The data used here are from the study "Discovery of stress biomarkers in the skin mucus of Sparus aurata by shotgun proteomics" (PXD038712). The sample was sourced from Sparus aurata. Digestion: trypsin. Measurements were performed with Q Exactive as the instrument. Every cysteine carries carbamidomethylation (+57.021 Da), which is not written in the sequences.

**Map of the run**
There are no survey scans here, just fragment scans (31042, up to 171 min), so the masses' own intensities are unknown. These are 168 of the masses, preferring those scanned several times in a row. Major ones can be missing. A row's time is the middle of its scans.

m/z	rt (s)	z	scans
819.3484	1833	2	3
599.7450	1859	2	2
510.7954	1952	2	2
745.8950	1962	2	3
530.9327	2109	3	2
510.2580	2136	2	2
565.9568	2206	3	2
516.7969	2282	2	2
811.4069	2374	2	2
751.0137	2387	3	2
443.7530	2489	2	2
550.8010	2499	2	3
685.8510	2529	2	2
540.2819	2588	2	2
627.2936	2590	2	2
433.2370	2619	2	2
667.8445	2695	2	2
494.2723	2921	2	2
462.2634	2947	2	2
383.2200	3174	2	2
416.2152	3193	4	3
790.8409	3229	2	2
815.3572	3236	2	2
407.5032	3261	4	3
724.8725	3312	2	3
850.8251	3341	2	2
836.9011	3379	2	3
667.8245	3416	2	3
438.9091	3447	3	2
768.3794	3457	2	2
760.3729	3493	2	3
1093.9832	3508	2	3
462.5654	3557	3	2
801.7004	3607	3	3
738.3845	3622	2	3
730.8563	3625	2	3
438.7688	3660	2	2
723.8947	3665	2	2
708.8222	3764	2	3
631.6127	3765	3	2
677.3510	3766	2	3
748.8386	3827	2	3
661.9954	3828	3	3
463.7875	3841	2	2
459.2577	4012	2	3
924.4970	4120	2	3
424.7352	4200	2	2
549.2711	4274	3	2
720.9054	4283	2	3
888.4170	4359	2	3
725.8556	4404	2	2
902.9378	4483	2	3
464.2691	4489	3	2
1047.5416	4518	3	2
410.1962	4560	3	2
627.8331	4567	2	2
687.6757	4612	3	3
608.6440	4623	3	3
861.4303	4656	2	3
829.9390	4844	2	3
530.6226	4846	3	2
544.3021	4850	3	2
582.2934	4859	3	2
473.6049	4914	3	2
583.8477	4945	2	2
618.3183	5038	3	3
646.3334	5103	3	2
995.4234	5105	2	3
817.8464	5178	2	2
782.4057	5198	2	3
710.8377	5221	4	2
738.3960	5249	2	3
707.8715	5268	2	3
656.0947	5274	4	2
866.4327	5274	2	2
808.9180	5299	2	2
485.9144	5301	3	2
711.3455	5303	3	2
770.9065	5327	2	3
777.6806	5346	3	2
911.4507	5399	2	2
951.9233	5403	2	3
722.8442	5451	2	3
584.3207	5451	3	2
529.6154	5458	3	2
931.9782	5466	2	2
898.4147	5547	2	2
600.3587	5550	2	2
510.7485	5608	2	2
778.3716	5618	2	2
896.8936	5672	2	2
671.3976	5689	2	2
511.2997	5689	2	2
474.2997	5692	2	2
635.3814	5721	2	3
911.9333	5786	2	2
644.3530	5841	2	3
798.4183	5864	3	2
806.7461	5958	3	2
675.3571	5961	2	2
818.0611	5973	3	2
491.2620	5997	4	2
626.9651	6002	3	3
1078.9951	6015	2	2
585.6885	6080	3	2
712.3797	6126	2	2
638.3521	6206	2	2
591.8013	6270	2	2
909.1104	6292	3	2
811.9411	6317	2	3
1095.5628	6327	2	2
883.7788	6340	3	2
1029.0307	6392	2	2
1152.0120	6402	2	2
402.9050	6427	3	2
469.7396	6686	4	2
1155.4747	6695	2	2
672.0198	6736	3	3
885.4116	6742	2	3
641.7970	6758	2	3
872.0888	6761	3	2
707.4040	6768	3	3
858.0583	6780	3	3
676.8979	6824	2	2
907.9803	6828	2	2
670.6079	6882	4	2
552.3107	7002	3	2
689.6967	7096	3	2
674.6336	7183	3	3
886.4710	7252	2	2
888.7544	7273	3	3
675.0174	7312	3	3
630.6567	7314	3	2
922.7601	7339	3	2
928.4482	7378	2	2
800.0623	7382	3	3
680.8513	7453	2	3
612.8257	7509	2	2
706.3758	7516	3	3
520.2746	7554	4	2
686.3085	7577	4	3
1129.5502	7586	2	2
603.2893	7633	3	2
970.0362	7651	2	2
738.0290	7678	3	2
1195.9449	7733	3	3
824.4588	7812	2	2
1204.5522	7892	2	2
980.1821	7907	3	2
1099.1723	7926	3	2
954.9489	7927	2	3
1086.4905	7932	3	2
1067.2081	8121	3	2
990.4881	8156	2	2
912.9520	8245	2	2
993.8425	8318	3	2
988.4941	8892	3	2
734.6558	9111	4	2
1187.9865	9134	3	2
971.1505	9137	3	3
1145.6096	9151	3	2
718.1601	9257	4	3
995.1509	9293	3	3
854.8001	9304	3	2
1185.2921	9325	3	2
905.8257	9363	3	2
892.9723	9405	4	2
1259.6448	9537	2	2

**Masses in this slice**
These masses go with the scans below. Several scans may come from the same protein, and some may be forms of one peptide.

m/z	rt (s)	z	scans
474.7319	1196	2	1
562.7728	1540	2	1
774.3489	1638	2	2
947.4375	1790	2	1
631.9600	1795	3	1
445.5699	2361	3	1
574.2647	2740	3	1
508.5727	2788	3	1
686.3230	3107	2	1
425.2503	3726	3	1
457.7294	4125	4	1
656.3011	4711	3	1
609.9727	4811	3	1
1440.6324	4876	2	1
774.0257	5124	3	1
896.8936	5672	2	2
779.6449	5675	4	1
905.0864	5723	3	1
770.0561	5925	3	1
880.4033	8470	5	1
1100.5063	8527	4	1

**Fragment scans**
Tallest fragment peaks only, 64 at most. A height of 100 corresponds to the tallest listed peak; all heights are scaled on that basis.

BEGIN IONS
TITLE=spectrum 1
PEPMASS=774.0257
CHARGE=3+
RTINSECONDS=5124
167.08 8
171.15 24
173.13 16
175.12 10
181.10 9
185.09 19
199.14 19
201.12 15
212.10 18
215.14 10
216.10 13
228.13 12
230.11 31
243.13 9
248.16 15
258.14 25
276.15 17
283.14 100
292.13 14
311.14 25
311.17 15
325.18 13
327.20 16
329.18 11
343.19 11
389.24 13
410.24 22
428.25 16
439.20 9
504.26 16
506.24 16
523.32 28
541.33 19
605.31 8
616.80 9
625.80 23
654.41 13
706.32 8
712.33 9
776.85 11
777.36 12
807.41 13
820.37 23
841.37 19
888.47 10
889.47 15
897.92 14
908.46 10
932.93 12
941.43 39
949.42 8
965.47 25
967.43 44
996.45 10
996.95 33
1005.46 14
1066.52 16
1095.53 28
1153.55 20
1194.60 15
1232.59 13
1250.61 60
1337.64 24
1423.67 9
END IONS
What it could be:
* FYQSLEENDVKFNSDDIEK, probability 99%
From: Mesencephalic astrocyte-derived neurotrophic factor (MANF, A0A671W811)
Peak labels:
- int(SL-28), 173.13
- int(SL), 201.12
- int(LE-28), 215.14
- int(QS), 216.10
- int(LE), 243.13
- y2-18, 258.14
- y2, 276.15
- a2, 283.14
- int(YQ), 292.13
- b2, 311.14
- int(QSL-18), 311.17
- int(QSL), 329.18
- int(DVK), 343.19
- y3, 389.24
- b3, 439.20
- y4, 504.26
- y6, 706.32
- y12^2, 712.33
- y13^2, 776.85
- y13^2 iso1, 777.36
- y7, 820.37
- y14^2, 841.37
- y15^2, 897.92
- y16-17^2, 932.93
- y16^2, 941.43
- y8-18, 949.42
- y8, 967.43
- y17-18^2, 996.45
- y17-17^2, 996.95
- y17^2, 1005.46
- y9, 1095.53
- y10, 1194.60
- y12, 1423.67

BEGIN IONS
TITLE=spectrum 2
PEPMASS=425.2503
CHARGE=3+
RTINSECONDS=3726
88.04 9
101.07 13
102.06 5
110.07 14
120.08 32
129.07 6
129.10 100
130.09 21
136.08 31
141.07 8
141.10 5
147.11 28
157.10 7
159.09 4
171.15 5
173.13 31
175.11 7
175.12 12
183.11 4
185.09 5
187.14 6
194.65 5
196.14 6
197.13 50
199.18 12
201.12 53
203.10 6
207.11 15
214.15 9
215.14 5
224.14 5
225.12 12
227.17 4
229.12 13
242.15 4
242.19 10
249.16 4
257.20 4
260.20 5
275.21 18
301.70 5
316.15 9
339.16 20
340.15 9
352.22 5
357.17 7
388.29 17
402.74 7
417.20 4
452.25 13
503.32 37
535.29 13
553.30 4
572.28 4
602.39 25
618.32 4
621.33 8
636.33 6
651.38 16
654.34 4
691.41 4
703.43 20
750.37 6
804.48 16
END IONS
What it could be:
* QLDLTTVDLKK, probability 99%
From: Mesencephalic astrocyte-derived neurotrophic factor (MANF, A0A671W811)
Peak labels:
- Imm-D, 88.04
- a1, 101.07
- y1-18, 129.10
- y1-17, 130.09
- y1, 147.11
- y3^2, 194.65
- a2, 214.15
- b2-18, 224.14
- b2-17, 225.12
- b2, 242.15
- y2-18, 257.20
- y2, 275.21
- y5^2, 301.70
- int(TVD), 316.15
- b3-18, 339.16
- b3-17, 340.15
- y6^2, 352.22
- b3, 357.17
- y3, 388.29
- y7^2, 402.74
- int(TTVD), 417.20
- b4-18, 452.25
- y4, 503.32
- b5-18, 553.30
- y5, 602.39
- b6-18, 654.34
- y6, 703.43
- y7, 804.48

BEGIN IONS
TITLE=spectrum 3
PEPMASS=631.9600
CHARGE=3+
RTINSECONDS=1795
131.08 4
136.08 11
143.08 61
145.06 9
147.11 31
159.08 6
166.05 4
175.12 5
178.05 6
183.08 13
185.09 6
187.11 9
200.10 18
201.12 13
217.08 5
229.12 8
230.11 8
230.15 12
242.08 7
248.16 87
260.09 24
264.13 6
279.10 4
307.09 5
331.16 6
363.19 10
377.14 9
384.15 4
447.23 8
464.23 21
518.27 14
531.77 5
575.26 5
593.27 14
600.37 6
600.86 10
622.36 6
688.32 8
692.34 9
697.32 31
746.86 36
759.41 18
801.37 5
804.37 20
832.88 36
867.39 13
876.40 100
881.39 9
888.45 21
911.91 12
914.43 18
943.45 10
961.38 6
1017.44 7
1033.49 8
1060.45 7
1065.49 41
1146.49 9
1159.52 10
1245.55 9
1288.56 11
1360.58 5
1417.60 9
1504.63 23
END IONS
What it could be:
* AASGDVESDRDVVETDTK, probability 99%
From: Scaffold attachment factor B (safb, A0A671VNI5)
Peak labels:
- int(AS-28), 131.08
- b2, 143.08
- int(SG), 145.06
- y1, 147.11
- int(AS), 159.08
- int(VE-28), 201.12
- int(ES), 217.08
- int(VE), 229.12
- b3, 230.11
- y2-18, 230.15
- int(SGD-18), 242.08
- y2, 248.16
- int(SGD), 260.09
- y3, 363.19
- b5-18, 384.15
- y4, 464.23
- y9^2, 531.77
- y5-18, 575.26
- y5, 593.27
- y12-18^2, 688.32
- y6, 692.34
- y12^2, 697.32
- y13^2, 746.86
- y14^2, 804.37
- y15^2, 832.88
- y16-18^2, 867.39
- y16^2, 876.40
- y17^2, 911.91

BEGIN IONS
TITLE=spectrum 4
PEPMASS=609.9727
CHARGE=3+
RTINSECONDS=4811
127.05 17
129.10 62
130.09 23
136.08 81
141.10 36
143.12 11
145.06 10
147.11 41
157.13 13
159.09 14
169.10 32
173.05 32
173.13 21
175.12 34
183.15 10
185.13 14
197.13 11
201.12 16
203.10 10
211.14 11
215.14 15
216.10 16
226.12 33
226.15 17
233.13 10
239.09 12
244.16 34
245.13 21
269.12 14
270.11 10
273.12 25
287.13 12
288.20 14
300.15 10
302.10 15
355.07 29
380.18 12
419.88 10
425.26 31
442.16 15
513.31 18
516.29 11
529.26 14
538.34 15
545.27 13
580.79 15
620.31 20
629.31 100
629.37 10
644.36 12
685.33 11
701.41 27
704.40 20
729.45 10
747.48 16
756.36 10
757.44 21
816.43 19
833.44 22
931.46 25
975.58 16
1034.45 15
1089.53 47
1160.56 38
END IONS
What it could be:
* GDERLPAGTDDYIHIR, probability 99%
From: Eukaryotic translation initiation factor 1 (EIF1, A0A671XJM8)
Peak labels:
- Imm-Y, 136.08
- a2, 145.06
- b2, 173.05
- y1, 175.12
- int(PAG), 226.12
- y2, 288.20
- b3, 302.10
- y3, 425.26
- y4, 538.34
- y9^2, 545.27
- y10^2, 580.79
- y11-18^2, 620.31
- y11^2, 629.31
- y5, 701.41
- y6, 816.43
- y7, 931.46
- y9, 1089.53
- y10, 1160.56

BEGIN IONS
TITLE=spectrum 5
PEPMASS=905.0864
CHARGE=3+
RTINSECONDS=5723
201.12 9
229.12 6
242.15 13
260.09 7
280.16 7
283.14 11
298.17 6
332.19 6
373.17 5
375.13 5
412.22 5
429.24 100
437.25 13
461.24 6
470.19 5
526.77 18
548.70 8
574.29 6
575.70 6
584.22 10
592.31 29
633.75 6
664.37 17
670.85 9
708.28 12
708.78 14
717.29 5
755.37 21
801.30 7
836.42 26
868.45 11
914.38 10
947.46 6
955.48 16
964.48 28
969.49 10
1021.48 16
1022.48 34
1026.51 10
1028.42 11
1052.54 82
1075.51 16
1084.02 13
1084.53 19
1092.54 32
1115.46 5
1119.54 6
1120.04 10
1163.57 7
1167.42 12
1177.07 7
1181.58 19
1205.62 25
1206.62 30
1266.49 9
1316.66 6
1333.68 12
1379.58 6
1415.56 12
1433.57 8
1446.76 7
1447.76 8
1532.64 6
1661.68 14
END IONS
What it could be:
* MGGEAMSHLNSSSGSVEPSLYYPGQK, probability 90%
From: Far upstream element-binding protein 3-like (LOC115581238, A0A671TP45)
Peak labels:
- int(SL), 201.12
- int(VE), 229.12
- int(PSL-18), 280.16
- int(PGQ), 283.14
- int(PSL), 298.17
- y3, 332.19
- int(GSVE), 373.17
- b4, 375.13
- y4-17, 412.22
- y4, 429.24
- int(PSLY), 461.24
- y9^2, 526.77
- y5, 592.31
- b15-18^2, 708.28
- b15-18^2 iso1, 708.78
- b15^2, 717.29
- y6, 755.37
- b8, 801.30
- y7, 868.45
- b9, 914.38
- y8, 955.48
- b10, 1028.42
- y9, 1052.54
- b11, 1115.46
- y10-18, 1163.57
- y10, 1181.58
- b15-18, 1415.56
- b15, 1433.57
- b16, 1532.64
- b17, 1661.68

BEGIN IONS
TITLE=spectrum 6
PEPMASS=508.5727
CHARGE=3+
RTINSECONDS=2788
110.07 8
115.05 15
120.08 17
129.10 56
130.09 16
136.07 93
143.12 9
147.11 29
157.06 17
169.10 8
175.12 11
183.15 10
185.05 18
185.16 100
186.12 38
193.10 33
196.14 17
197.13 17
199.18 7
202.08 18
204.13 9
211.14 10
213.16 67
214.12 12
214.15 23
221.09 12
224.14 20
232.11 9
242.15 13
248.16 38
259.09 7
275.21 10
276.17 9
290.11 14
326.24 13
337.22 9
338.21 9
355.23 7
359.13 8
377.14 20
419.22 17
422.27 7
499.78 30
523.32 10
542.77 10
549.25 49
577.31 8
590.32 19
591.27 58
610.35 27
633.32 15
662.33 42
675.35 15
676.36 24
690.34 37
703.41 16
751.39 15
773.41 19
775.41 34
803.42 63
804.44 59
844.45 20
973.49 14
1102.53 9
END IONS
What it could be:
* SNGYEEAYSTFKK, probability 99%
From: Lissencephaly-1 homolog (pafah1b1, A0A671X6F5)
Peak labels:
- Imm-F, 120.08
- y1-18, 129.10
- y1-17, 130.09
- Imm-Y, 136.07
- y1, 147.11
- b2-17, 185.05
- b2, 202.08
- y2, 275.21
- y3, 422.27
- y4, 523.32
- y9-18^2, 542.77
- y5, 610.35
- y6, 773.41
- y7, 844.45
- y8, 973.49
- y9, 1102.53
Likely also present: QLILGEDTK (2+, m/z 508.78): b2 242.15, y2 248.16, b3 355.23, y5 549.25, y6 662.33, y7 775.41

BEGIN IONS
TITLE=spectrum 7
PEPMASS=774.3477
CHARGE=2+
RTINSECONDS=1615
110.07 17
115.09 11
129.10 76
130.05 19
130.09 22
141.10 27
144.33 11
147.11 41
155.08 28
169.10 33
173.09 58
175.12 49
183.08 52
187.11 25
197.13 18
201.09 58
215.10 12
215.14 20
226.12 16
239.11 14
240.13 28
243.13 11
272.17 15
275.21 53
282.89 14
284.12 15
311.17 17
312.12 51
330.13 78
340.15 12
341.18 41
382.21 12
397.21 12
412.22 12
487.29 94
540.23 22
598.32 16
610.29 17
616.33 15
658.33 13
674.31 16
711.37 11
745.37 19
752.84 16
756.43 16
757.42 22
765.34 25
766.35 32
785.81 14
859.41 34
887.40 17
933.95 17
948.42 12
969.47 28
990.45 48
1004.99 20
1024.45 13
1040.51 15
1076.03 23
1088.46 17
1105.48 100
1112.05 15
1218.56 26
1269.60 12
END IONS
What it could be:
* EAEIDMNEEPDKK, probability 99%
From: a variant or close relative of Lissencephaly-1 homolog (pafah1b1, A0A671X6F5)
Peak labels:
- y1-18, 129.10
- y1-17, 130.09
- y1, 147.11
- a2, 173.09
- b2-18, 183.08
- b2, 201.09
- int(EI-28), 215.14
- int(EI), 243.13
- y2, 275.21
- b3-18, 312.12
- b3, 330.13
- int(PDK), 341.18
- y4, 487.29
- b5-18, 540.23
- y5-18, 598.32
- y5, 616.33
- y11^2, 674.31
- y6, 745.37
- precursor-18^2, 765.34
- y7, 859.41
- y8, 990.45
- y9-17, 1088.46
- y9, 1105.48
- y10, 1218.56

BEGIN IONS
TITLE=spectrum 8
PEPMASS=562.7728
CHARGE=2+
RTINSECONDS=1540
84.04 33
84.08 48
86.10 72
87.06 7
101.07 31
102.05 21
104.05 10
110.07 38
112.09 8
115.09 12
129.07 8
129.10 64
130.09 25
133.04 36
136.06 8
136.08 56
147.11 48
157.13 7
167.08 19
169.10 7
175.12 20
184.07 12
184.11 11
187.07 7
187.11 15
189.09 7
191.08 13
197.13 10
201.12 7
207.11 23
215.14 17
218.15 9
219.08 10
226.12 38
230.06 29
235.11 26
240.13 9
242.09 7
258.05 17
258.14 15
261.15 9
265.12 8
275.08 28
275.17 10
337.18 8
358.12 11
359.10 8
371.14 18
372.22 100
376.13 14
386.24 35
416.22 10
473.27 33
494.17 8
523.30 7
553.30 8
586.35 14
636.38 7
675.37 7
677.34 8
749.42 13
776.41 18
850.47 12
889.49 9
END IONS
What it could be:
* CNTYITPQK, probability 99%
From: Olfactomedin-4-like (LOC115586936, A0A671WHA5)
Peak labels:
- Imm-Q-17, 84.04
- Imm-K-17, 84.08
- Imm-L/I, 86.10
- Imm-N, 87.06
- Imm-Q, 101.07
- y1-18, 129.10
- y1-17, 130.09
- a1, 133.04
- Imm-Y, 136.08
- y1, 147.11
- int(IT-18), 197.13
- int(IT), 215.14
- int(PQ), 226.12
- b2-17, 258.05
- y2-17, 258.14
- int(TY), 265.12
- b2, 275.08
- y2, 275.17
- b3-18, 358.12
- b3-17, 359.10
- y3, 372.22
- b3, 376.13
- y4, 473.27
- y5, 586.35
- y6, 749.42
- y7, 850.47

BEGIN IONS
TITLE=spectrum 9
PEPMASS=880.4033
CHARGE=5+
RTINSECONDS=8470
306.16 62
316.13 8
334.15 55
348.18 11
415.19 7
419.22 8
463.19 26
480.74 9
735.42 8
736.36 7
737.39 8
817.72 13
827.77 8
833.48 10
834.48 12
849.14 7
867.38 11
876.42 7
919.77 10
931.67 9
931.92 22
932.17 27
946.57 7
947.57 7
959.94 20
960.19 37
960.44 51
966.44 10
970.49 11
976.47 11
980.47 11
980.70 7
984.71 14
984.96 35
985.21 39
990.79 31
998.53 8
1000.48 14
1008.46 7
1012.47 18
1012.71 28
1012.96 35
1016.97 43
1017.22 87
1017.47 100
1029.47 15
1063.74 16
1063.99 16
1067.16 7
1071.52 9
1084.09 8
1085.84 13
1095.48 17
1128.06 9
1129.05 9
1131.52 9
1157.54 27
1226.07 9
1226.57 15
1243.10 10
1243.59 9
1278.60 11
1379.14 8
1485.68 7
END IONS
What it could be:
* FWEVISDEHGIDPTGTYHGDSDLQLDRINVYYNEASGGK, probability 90%
From: Tubulin/FtsZ GTPase domain-containing protein (tubb2b, A0A671YTM8)
Peak labels:
- a2, 306.16
- b2, 334.15
- y4, 348.18
- int(WEV), 415.19
- y5, 419.22
- b3, 463.19
- y22^3, 817.72
- y17^2, 970.49
- y27^3, 990.79
- y19^2, 1071.52
- y30^3, 1085.84
- y31^3, 1131.52
- y21^2, 1157.54
- y22^2, 1226.07
- y22^2 iso1, 1226.57
- y27^2, 1485.68

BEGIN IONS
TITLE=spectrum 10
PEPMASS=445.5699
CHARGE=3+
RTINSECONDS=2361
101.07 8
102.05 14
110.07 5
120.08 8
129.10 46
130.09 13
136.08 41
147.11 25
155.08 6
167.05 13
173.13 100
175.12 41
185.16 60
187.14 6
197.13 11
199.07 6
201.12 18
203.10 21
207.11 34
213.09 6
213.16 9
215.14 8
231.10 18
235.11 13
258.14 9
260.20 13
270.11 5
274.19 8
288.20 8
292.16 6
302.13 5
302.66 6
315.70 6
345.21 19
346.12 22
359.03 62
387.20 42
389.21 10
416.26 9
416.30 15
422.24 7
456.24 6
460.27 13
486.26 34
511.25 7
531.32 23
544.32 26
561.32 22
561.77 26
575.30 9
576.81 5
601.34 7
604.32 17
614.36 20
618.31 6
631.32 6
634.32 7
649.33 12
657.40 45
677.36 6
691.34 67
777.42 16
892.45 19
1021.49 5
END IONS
What it could be:
* VITEDYKVPDR, probability 99%
From: Far upstream element-binding protein 3-like (LOC115581238, A0A671TP45)
Peak labels:
- Imm-E, 102.05
- Imm-Y, 136.08
- y1, 175.12
- a2, 185.16
- b2, 213.16
- int(TED), 346.12
- y3, 387.20
- y6^2, 389.21
- y4, 486.26
- y8^2, 511.25
- y9^2, 561.77
- y5, 614.36
- y10^2, 618.31
- y6, 777.42
- y7, 892.45
- y8, 1021.49
Likely also present: SIGPDFQK (2+, m/z 446.23): y1 147.11, b2 201.12, b3 258.14, y3 422.24, y5 634.32, y6 691.34

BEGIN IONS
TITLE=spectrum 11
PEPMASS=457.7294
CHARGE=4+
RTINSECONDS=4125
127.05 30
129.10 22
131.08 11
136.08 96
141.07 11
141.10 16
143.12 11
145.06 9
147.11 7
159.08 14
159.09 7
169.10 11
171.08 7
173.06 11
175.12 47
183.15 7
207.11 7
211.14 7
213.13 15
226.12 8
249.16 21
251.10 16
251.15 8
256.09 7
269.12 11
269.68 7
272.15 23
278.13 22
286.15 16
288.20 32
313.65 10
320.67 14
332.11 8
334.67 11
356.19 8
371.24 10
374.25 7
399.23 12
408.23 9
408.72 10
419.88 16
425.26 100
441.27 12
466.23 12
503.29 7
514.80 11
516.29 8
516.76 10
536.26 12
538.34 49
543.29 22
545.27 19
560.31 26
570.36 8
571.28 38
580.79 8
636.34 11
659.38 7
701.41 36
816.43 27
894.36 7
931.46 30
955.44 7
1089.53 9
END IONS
Same neutral mass as scan 4, at another charge, but 11 min earlier. Recurring here: that scan's y3, y4, y5, y6, y7, y9, y9^2 and y10^2.
What it could be:
* GDERLPAGTDDYIHIR, probability 99%
From: Eukaryotic translation initiation factor 1 (EIF1, A0A671XJM8)
Peak labels:
- int(GT-28), 131.08
- Imm-Y, 136.08
- int(GT-18), 141.07
- int(PA-28), 141.10
- a2, 145.06
- int(GT), 159.08
- int(PA), 169.10
- b2, 173.06
- y1, 175.12
- int(LP-28), 183.15
- int(LP), 211.14
- y3^2, 213.13
- int(PAG), 226.12
- int(IH), 251.15
- y4^2, 269.68
- int(ER), 286.15
- y2, 288.20
- int(TDD), 332.11
- b6^2, 334.67
- int(ERL), 399.23
- y3-17, 408.23
- y6^2, 408.72
- y11^3, 419.88
- y3, 425.26
- y7^2, 466.23
- y8^2, 516.76
- y9-18^2, 536.26
- y4, 538.34
- a5, 543.29
- y9^2, 545.27
- b5, 571.28
- y10^2, 580.79
- y5, 701.41
- y6, 816.43
- y7, 931.46
- y9, 1089.53

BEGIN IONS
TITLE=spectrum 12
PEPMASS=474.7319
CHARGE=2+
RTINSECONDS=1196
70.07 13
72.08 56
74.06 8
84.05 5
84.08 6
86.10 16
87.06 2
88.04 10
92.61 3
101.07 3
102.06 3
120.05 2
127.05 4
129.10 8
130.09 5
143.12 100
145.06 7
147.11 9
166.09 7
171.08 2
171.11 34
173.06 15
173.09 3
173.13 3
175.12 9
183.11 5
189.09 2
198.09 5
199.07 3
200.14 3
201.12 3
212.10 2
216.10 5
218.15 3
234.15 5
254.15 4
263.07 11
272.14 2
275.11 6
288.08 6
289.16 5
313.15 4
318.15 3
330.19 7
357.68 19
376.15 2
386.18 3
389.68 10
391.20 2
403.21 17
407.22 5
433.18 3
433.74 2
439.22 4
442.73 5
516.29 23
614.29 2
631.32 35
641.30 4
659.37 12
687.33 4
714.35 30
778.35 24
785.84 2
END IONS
What it could be:
* AVM(+15.99)DLNNR, probability 99%
From: U2 small nuclear RNA auxiliary factor 1 (U2AF1, A0A671W024)
Peak labels:
- Imm-V, 72.08
- Imm-L/I, 86.10
- Imm-N, 87.06
- Imm-D, 88.04
- a2, 143.12
- b2, 171.11
- y1, 175.12
- b3-64, 254.15
- int(M(+15.99)D), 263.07
- y2-17, 272.14
- y2, 289.16
- b3, 318.15
- y6-64^2, 357.68
- int(M(+15.99)DL), 376.15
- y3-17, 386.18
- y6^2, 389.68
- y3, 403.21
- y7-64^2, 407.22
- b4, 433.18
- y7^2, 439.22
- precursor-64^2, 442.73
- y4, 516.29
- y5-17, 614.29
- y5, 631.32
- y6-64, 714.35
- y6, 778.35

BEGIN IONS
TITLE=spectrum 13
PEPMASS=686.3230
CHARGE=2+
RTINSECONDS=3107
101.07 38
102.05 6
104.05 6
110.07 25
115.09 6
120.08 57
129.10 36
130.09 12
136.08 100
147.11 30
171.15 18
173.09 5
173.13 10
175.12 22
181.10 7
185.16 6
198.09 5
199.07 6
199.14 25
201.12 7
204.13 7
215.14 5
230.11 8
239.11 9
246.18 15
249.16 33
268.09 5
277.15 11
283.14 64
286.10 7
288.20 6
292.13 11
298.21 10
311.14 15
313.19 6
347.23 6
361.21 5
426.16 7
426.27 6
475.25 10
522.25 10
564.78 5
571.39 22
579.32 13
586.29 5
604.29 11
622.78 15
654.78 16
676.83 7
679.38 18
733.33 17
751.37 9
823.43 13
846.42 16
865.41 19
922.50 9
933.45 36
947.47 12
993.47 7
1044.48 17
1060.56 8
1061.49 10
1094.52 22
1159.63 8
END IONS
Relative to scan 1, the neutral mass is about 948.42 Da lighter. Recurring here: scan 1's b2. Moved by the same mass: that scan's y10 to 246.18 (y2 here), y12 to 475.25 (y4 here).
What it could be:
* FYQSLEENDVK, probability 99%
From: Mesencephalic astrocyte-derived neurotrophic factor (MANF, A0A671W811)
Peak labels:
- Imm-Q, 101.07
- Imm-E, 102.05
- Imm-F, 120.08
- y1-18, 129.10
- y1-17, 130.09
- Imm-Y, 136.08
- y1, 147.11
- int(SL-28), 173.13
- int(SL), 201.12
- y2, 246.18
- a2, 283.14
- int(YQ), 292.13
- b2, 311.14
- y3, 361.21
- y4, 475.25
- y9-18^2, 522.25
- y5-18, 586.29
- y5, 604.29
- y6, 733.33
- y7, 846.42
- y8, 933.45
- y9-17, 1044.48

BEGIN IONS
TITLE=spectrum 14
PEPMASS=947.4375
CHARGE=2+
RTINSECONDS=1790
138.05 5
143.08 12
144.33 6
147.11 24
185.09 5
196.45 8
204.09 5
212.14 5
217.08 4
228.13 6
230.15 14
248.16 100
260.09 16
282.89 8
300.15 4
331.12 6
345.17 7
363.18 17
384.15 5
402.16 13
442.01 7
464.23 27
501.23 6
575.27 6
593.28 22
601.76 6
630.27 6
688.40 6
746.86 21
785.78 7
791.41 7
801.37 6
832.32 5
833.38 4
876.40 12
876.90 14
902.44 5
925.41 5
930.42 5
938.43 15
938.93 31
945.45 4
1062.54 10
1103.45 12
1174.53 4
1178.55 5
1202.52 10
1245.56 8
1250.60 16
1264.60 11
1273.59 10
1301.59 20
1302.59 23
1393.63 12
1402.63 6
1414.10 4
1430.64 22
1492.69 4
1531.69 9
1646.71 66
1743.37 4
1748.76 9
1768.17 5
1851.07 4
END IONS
The same neutral mass as scan 3, in a different charge state and at about the same time. The peaks in common include scan 3's b2, y1, y2, y3, y4, y5, y13^2 and y16^2.
What it could be:
* AASGDVESDRDVVETDTK, probability 99%
From: Scaffold attachment factor B (safb, A0A671VNI5)
Peak labels:
- b2, 143.08
- y1, 147.11
- int(ES), 217.08
- y2-18, 230.15
- y2, 248.16
- int(SGD), 260.09
- int(ASGD), 331.12
- y3-18, 345.17
- y3, 363.18
- b5-18, 384.15
- b5, 402.16
- y4, 464.23
- b6, 501.23
- y5-18, 575.27
- y5, 593.28
- b12^2, 601.76
- b7, 630.27
- y13^2, 746.86
- y7, 791.41
- b9, 832.32
- y16^2, 876.40
- y16^2 iso1, 876.90
- precursor-18^2, 938.43
- precursor-17^2, 938.93
- y9, 1062.54
- b11, 1103.45
- a12, 1174.53
- b12, 1202.52
- y11, 1264.60
- a13, 1273.59
- b13, 1301.59
- b13 iso1, 1302.59
- y12, 1393.63
- b14, 1430.64
- y13, 1492.69
- b15, 1531.69
- b16, 1646.71

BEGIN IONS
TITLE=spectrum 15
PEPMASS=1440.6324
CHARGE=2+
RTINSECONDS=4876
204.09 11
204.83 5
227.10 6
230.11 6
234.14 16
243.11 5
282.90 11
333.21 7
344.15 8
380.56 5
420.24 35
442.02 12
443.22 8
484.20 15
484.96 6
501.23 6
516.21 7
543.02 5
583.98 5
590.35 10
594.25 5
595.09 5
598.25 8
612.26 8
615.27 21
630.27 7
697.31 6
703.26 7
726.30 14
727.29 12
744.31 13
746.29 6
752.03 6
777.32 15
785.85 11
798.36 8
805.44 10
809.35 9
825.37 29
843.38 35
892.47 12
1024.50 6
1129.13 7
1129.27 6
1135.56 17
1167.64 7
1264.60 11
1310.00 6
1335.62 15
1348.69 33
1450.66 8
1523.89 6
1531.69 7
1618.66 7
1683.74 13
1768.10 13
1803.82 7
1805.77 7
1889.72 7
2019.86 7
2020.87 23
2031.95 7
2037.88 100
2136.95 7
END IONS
What it could be:
* EVGDTQNVPEETMDAENESSQAVSVSK, probability 99%
From: Scaffold attachment factor B (safb, A0A671VNI5)
Peak labels:
- int(PE), 227.10
- int(TQ), 230.11
- y2, 234.14
- int(QN), 243.11
- y3, 333.21
- int(TQN), 344.15
- y4, 420.24
- int(TQNV), 443.22
- b5-18, 484.20
- y6, 590.35
- b6-18, 612.26
- b6, 630.27
- int(PEETMD), 703.26
- b7-18, 726.30
- b7-17, 727.29
- b7, 744.31
- y8, 805.44
- b8-18, 825.37
- b8, 843.38
- y9, 892.47
- y11, 1135.56
- y12, 1264.60
- y13, 1335.62
- y14, 1450.66
- y19-18, 2019.86
- y19-17, 2020.87
- y19, 2037.88
- y20, 2136.95

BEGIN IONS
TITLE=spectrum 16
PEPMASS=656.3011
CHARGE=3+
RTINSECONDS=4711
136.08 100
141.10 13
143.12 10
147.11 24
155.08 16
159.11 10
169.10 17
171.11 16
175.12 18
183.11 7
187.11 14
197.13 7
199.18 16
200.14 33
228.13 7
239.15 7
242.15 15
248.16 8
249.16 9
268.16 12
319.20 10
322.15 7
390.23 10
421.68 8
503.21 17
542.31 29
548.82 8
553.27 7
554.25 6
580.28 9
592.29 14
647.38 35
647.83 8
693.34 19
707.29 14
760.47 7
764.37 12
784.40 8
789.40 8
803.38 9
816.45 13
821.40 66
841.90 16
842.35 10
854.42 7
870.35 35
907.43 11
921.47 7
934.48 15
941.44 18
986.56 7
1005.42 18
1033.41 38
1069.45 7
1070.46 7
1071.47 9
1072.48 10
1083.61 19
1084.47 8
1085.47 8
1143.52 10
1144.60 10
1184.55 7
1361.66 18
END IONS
What it could be:
* ENRFCYYIGATSDAATK, probability 99%
From: Mesencephalic astrocyte-derived neurotrophic factor (MANF, A0A671W811)
Peak labels:
- Imm-Y, 136.08
- y1, 147.11
- y4-17^2, 187.11
- int(IGA), 242.15
- y2, 248.16
- y3, 319.20
- y4, 390.23
- y6, 592.29
- y7, 693.34
- b5, 707.29
- y8, 764.37
- y9-18, 803.38
- y9, 821.40
- b6, 870.35
- y10, 934.48
- a7, 1005.42
- b7, 1033.41

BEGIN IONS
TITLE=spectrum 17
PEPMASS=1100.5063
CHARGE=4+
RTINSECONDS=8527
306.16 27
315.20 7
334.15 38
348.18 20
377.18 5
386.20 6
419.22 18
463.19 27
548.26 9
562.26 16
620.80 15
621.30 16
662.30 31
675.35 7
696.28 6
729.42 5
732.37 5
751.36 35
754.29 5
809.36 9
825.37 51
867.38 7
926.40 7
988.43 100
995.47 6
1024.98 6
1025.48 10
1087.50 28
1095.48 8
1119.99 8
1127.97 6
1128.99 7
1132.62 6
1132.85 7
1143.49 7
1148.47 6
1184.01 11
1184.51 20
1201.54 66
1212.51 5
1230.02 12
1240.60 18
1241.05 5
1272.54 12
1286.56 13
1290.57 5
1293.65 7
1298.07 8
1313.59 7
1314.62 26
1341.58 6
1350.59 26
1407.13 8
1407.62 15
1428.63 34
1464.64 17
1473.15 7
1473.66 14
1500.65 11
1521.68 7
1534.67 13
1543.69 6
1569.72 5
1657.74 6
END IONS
Against scan 9, the neutral mass is about 1.02 Da heavier. Recurring here: that scan's b2, b3, y4 and y5.
What it could be:
* FWEVISDEHGIDPTGTYHGDSDLQLDR(+0.98)INVYYNEASGGK, probability 99%
From: Tubulin/FtsZ GTPase domain-containing protein (tubb2b, A0A671YTM8)
Peak labels:
- a2, 306.16
- b2, 334.15
- y4, 348.18
- int(NVY), 377.18
- int(LDR(+0.98)), 386.20
- y5, 419.22
- b3, 463.19
- y6, 548.26
- b4, 562.26
- y7, 662.30
- b5, 675.35
- y8, 825.37
- y9, 988.43
- y10, 1087.50
- b20-18^2, 1119.99
- b20^2, 1128.99
- y11-17, 1184.51
- y11, 1201.54
- b22^2, 1230.02
- b23^2, 1286.56
- y12, 1314.62
- b24-18^2, 1341.58
- b24^2, 1350.59
- b25^2, 1407.13
- b25^2 iso1, 1407.62
- b12, 1428.63
- b26^2, 1464.64
- b27-17^2, 1534.67
- y28^2, 1543.69
- y14-17, 1569.72

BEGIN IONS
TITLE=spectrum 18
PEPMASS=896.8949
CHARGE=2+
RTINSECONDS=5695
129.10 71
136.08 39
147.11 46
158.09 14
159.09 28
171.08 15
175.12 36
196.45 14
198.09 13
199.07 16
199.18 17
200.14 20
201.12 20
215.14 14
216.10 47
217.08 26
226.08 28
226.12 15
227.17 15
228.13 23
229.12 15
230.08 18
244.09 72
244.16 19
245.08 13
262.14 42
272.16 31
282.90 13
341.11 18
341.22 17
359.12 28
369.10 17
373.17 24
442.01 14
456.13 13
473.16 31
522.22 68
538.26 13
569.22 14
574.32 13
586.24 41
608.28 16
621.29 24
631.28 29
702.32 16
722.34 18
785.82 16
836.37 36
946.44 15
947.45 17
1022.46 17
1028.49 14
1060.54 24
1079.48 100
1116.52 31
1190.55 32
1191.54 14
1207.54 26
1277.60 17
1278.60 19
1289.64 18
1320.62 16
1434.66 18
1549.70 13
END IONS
What it could be:
* NEDNLQGWNTVMEDK, probability 99%
From: UMP-CMP kinase (CMPK1, A0A671WXY1)
Peak labels:
- y1-18, 129.10
- y1, 147.11
- Imm-W, 159.09
- int(NL-28), 200.14
- int(TV), 201.12
- a2, 216.10
- int(ED-28), 217.08
- b2-18, 226.08
- int(NL), 228.13
- int(DN), 230.08
- b2, 244.09
- int(ED), 245.08
- y2, 262.14
- b3-18, 341.11
- b3, 359.12
- y3-18, 373.17
- b4-17, 456.13
- b4, 473.16
- y4, 522.22
- b5-17, 569.22
- b5, 586.24
- y5, 621.29
- y6, 722.34
- y7, 836.37
- y8, 1022.46
- y9, 1079.48
- y10, 1207.54
- y11, 1320.62
- y12, 1434.66
- y13, 1549.70

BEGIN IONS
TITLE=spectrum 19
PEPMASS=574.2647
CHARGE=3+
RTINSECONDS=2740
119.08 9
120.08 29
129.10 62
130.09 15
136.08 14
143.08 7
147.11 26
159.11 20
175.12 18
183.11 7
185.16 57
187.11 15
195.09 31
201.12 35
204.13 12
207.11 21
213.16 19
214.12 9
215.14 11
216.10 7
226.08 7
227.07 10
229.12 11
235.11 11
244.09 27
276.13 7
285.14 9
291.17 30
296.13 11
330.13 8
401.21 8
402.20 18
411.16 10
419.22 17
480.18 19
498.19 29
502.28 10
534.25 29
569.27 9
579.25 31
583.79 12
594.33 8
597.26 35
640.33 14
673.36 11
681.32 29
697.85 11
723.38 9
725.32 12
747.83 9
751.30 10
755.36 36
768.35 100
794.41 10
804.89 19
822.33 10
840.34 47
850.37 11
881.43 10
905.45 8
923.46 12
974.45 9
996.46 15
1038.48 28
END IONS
What it could be:
* GHTDSVQDISFDQSGK, probability 99%
From: Lissencephaly-1 homolog (pafah1b1, A0A671X6F5)
Peak labels:
- Imm-F, 120.08
- y1-18, 129.10
- y1-17, 130.09
- y1, 147.11
- int(IS-18), 183.11
- y2-17, 187.11
- b2, 195.09
- int(IS), 201.12
- y2, 204.13
- int(SF-28), 207.11
- int(QS), 216.10
- int(DI), 229.12
- int(SF), 235.11
- int(QD), 244.09
- y3, 291.17
- b3, 296.13
- y4-18, 401.21
- y4-17, 402.20
- b4, 411.16
- y4, 419.22
- b5-18, 480.18
- b5, 498.19
- y5, 534.25
- a6, 569.27
- b6-18, 579.25
- b6, 597.26
- y6, 681.32
- b7, 725.32
- y7, 768.35
- b8-18, 822.33
- b8, 840.34
- y8, 881.43
- y9, 996.46

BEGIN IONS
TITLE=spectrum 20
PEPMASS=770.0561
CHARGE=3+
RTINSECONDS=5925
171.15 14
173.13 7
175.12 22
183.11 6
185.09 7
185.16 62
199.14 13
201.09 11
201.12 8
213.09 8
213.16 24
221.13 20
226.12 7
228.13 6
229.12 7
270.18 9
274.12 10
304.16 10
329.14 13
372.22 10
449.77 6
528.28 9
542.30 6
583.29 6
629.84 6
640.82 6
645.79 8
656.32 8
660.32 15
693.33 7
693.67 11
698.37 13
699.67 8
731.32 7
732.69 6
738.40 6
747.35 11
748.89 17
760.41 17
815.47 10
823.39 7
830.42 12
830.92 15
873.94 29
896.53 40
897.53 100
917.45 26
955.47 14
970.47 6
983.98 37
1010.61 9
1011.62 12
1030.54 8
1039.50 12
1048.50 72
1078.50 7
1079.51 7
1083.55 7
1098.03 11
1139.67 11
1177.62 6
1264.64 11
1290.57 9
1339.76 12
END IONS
What it could be:
* IVEGYSYTHLSAGDLLREER, probability 99%
From: UMP-CMP kinase (CMPK1, A0A671WXY1)
Peak labels:
- y1, 175.12
- a2, 185.16
- b2, 213.16
- y2, 304.16
- y11^2, 629.84
- y17^3, 656.32
- y12^2, 698.37
- b14^2, 747.35
- y13^2, 748.89
- y6, 815.47
- y14^2, 830.42
- y14^2 iso1, 830.92
- y15^2, 873.94
- y16^2, 955.47
- y17^2, 983.98
- y18-18^2, 1039.50
- y18^2, 1048.50
- y19^2, 1098.03

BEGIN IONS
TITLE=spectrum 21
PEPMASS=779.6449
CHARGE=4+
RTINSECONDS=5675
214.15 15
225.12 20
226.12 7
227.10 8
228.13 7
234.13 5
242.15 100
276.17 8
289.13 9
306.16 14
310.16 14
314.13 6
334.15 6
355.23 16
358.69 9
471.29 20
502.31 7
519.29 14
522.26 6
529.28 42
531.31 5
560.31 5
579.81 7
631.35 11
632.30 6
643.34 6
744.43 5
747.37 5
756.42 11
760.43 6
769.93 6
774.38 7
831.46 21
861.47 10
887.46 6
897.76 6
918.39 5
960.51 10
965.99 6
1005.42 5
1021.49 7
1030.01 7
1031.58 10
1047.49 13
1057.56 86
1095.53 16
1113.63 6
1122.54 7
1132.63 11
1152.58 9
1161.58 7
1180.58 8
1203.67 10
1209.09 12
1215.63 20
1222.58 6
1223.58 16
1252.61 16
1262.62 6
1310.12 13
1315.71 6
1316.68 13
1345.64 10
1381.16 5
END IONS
What it could be:
* IQIAADSGGLMERPCSLTGTPESIEQAKR, probability 99%
From: Far upstream element-binding protein 3-like (LOC115581238, A0A671TP45)
Peak labels:
- a2, 214.15
- b2-17, 225.12
- int(PE), 227.10
- int(GGL), 228.13
- b2, 242.15
- int(PES), 314.13
- b3, 355.23
- y4, 502.31
- y9^2, 529.28
- y10^2, 579.81
- y5, 631.35
- y6, 744.43
- y7, 831.46
- y8, 960.51
- y9, 1057.56
- y19^2, 1095.53
- y21^2, 1180.58
- y22^2, 1209.09
- y11, 1215.63
- y23^2, 1252.61
- y24^2, 1310.12
- y12, 1316.68
- y25^2, 1345.64
- y26^2, 1381.16

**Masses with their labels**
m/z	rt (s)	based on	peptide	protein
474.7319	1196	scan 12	AVM(+15.99)DLNNR	U2AF1
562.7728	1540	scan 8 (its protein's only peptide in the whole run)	CNTYITPQK	Olfactomedin-4-like (A0A671WHA5) (rests on one peptide)
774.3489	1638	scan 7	EAEIDMNEEPDKK	a variant or close relative of pafah1b1
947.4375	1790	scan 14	AASGDVESDRDVVETDTK	safb
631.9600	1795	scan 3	AASGDVESDRDVVETDTK	safb
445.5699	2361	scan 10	VITEDYKVPDR	Far upstream element-binding protein 3-like (A0A671TP45)
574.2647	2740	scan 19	GHTDSVQDISFDQSGK	pafah1b1
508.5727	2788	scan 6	SNGYEEAYSTFKK	pafah1b1
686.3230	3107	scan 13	FYQSLEENDVK	MANF
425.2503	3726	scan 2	QLDLTTVDLKK	MANF
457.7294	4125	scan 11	GDERLPAGTDDYIHIR	EIF1
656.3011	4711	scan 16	ENRFCYYIGATSDAATK	MANF
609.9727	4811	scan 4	GDERLPAGTDDYIHIR	EIF1
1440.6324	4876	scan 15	EVGDTQNVPEETMDAENESSQAVSVSK	safb
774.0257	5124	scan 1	FYQSLEENDVKFNSDDIEK	MANF
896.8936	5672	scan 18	NEDNLQGWNTVMEDK	CMPK1
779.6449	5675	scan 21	IQIAADSGGLMERPCSLTGTPESIEQAKR	Far upstream element-binding protein 3-like (A0A671TP45)
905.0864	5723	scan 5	MGGEAMSHLNSSSGSVEPSLYYPGQK	Far upstream element-binding protein 3-like (A0A671TP45)
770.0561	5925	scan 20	IVEGYSYTHLSAGDLLREER	CMPK1
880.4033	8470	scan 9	FWEVISDEHGIDPTGTYHGDSDLQLDRINVYYNEASGGK	tubb2b
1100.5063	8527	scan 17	FWEVISDEHGIDPTGTYHGDSDLQLDR(+0.98)INVYYNEASGGK	tubb2b

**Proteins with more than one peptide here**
- Scans 1, 2, 13 and 16: 4 peptides of Mesencephalic astrocyte-derived neurotrophic factor (MANF, A0A671W811). These scans cover residues 38-56, 69-85 and 122-132 of its 180 residues.
- Scans 3, 14 and 15: 2 peptides of Scaffold attachment factor B (safb, A0A671VNI5). These scans cover residues 256-300 of its 837 residues.
- Scans 5, 10 and 21: 3 peptides of Far upstream element-binding protein 3-like (LOC115581238, A0A671TP45). These scans cover residues 36-61, 81-91 and 115-143 of its 562 residues.
- Scans 6, 7 and 19: 3 peptides of Lissencephaly-1 homolog (pafah1b1, A0A671X6F5) or of its close relatives.
- Scans 18 and 20: 2 peptides of UMP-CMP kinase (CMPK1, A0A671WXY1). These scans cover residues 46-65 and 120-134 of its 219 residues.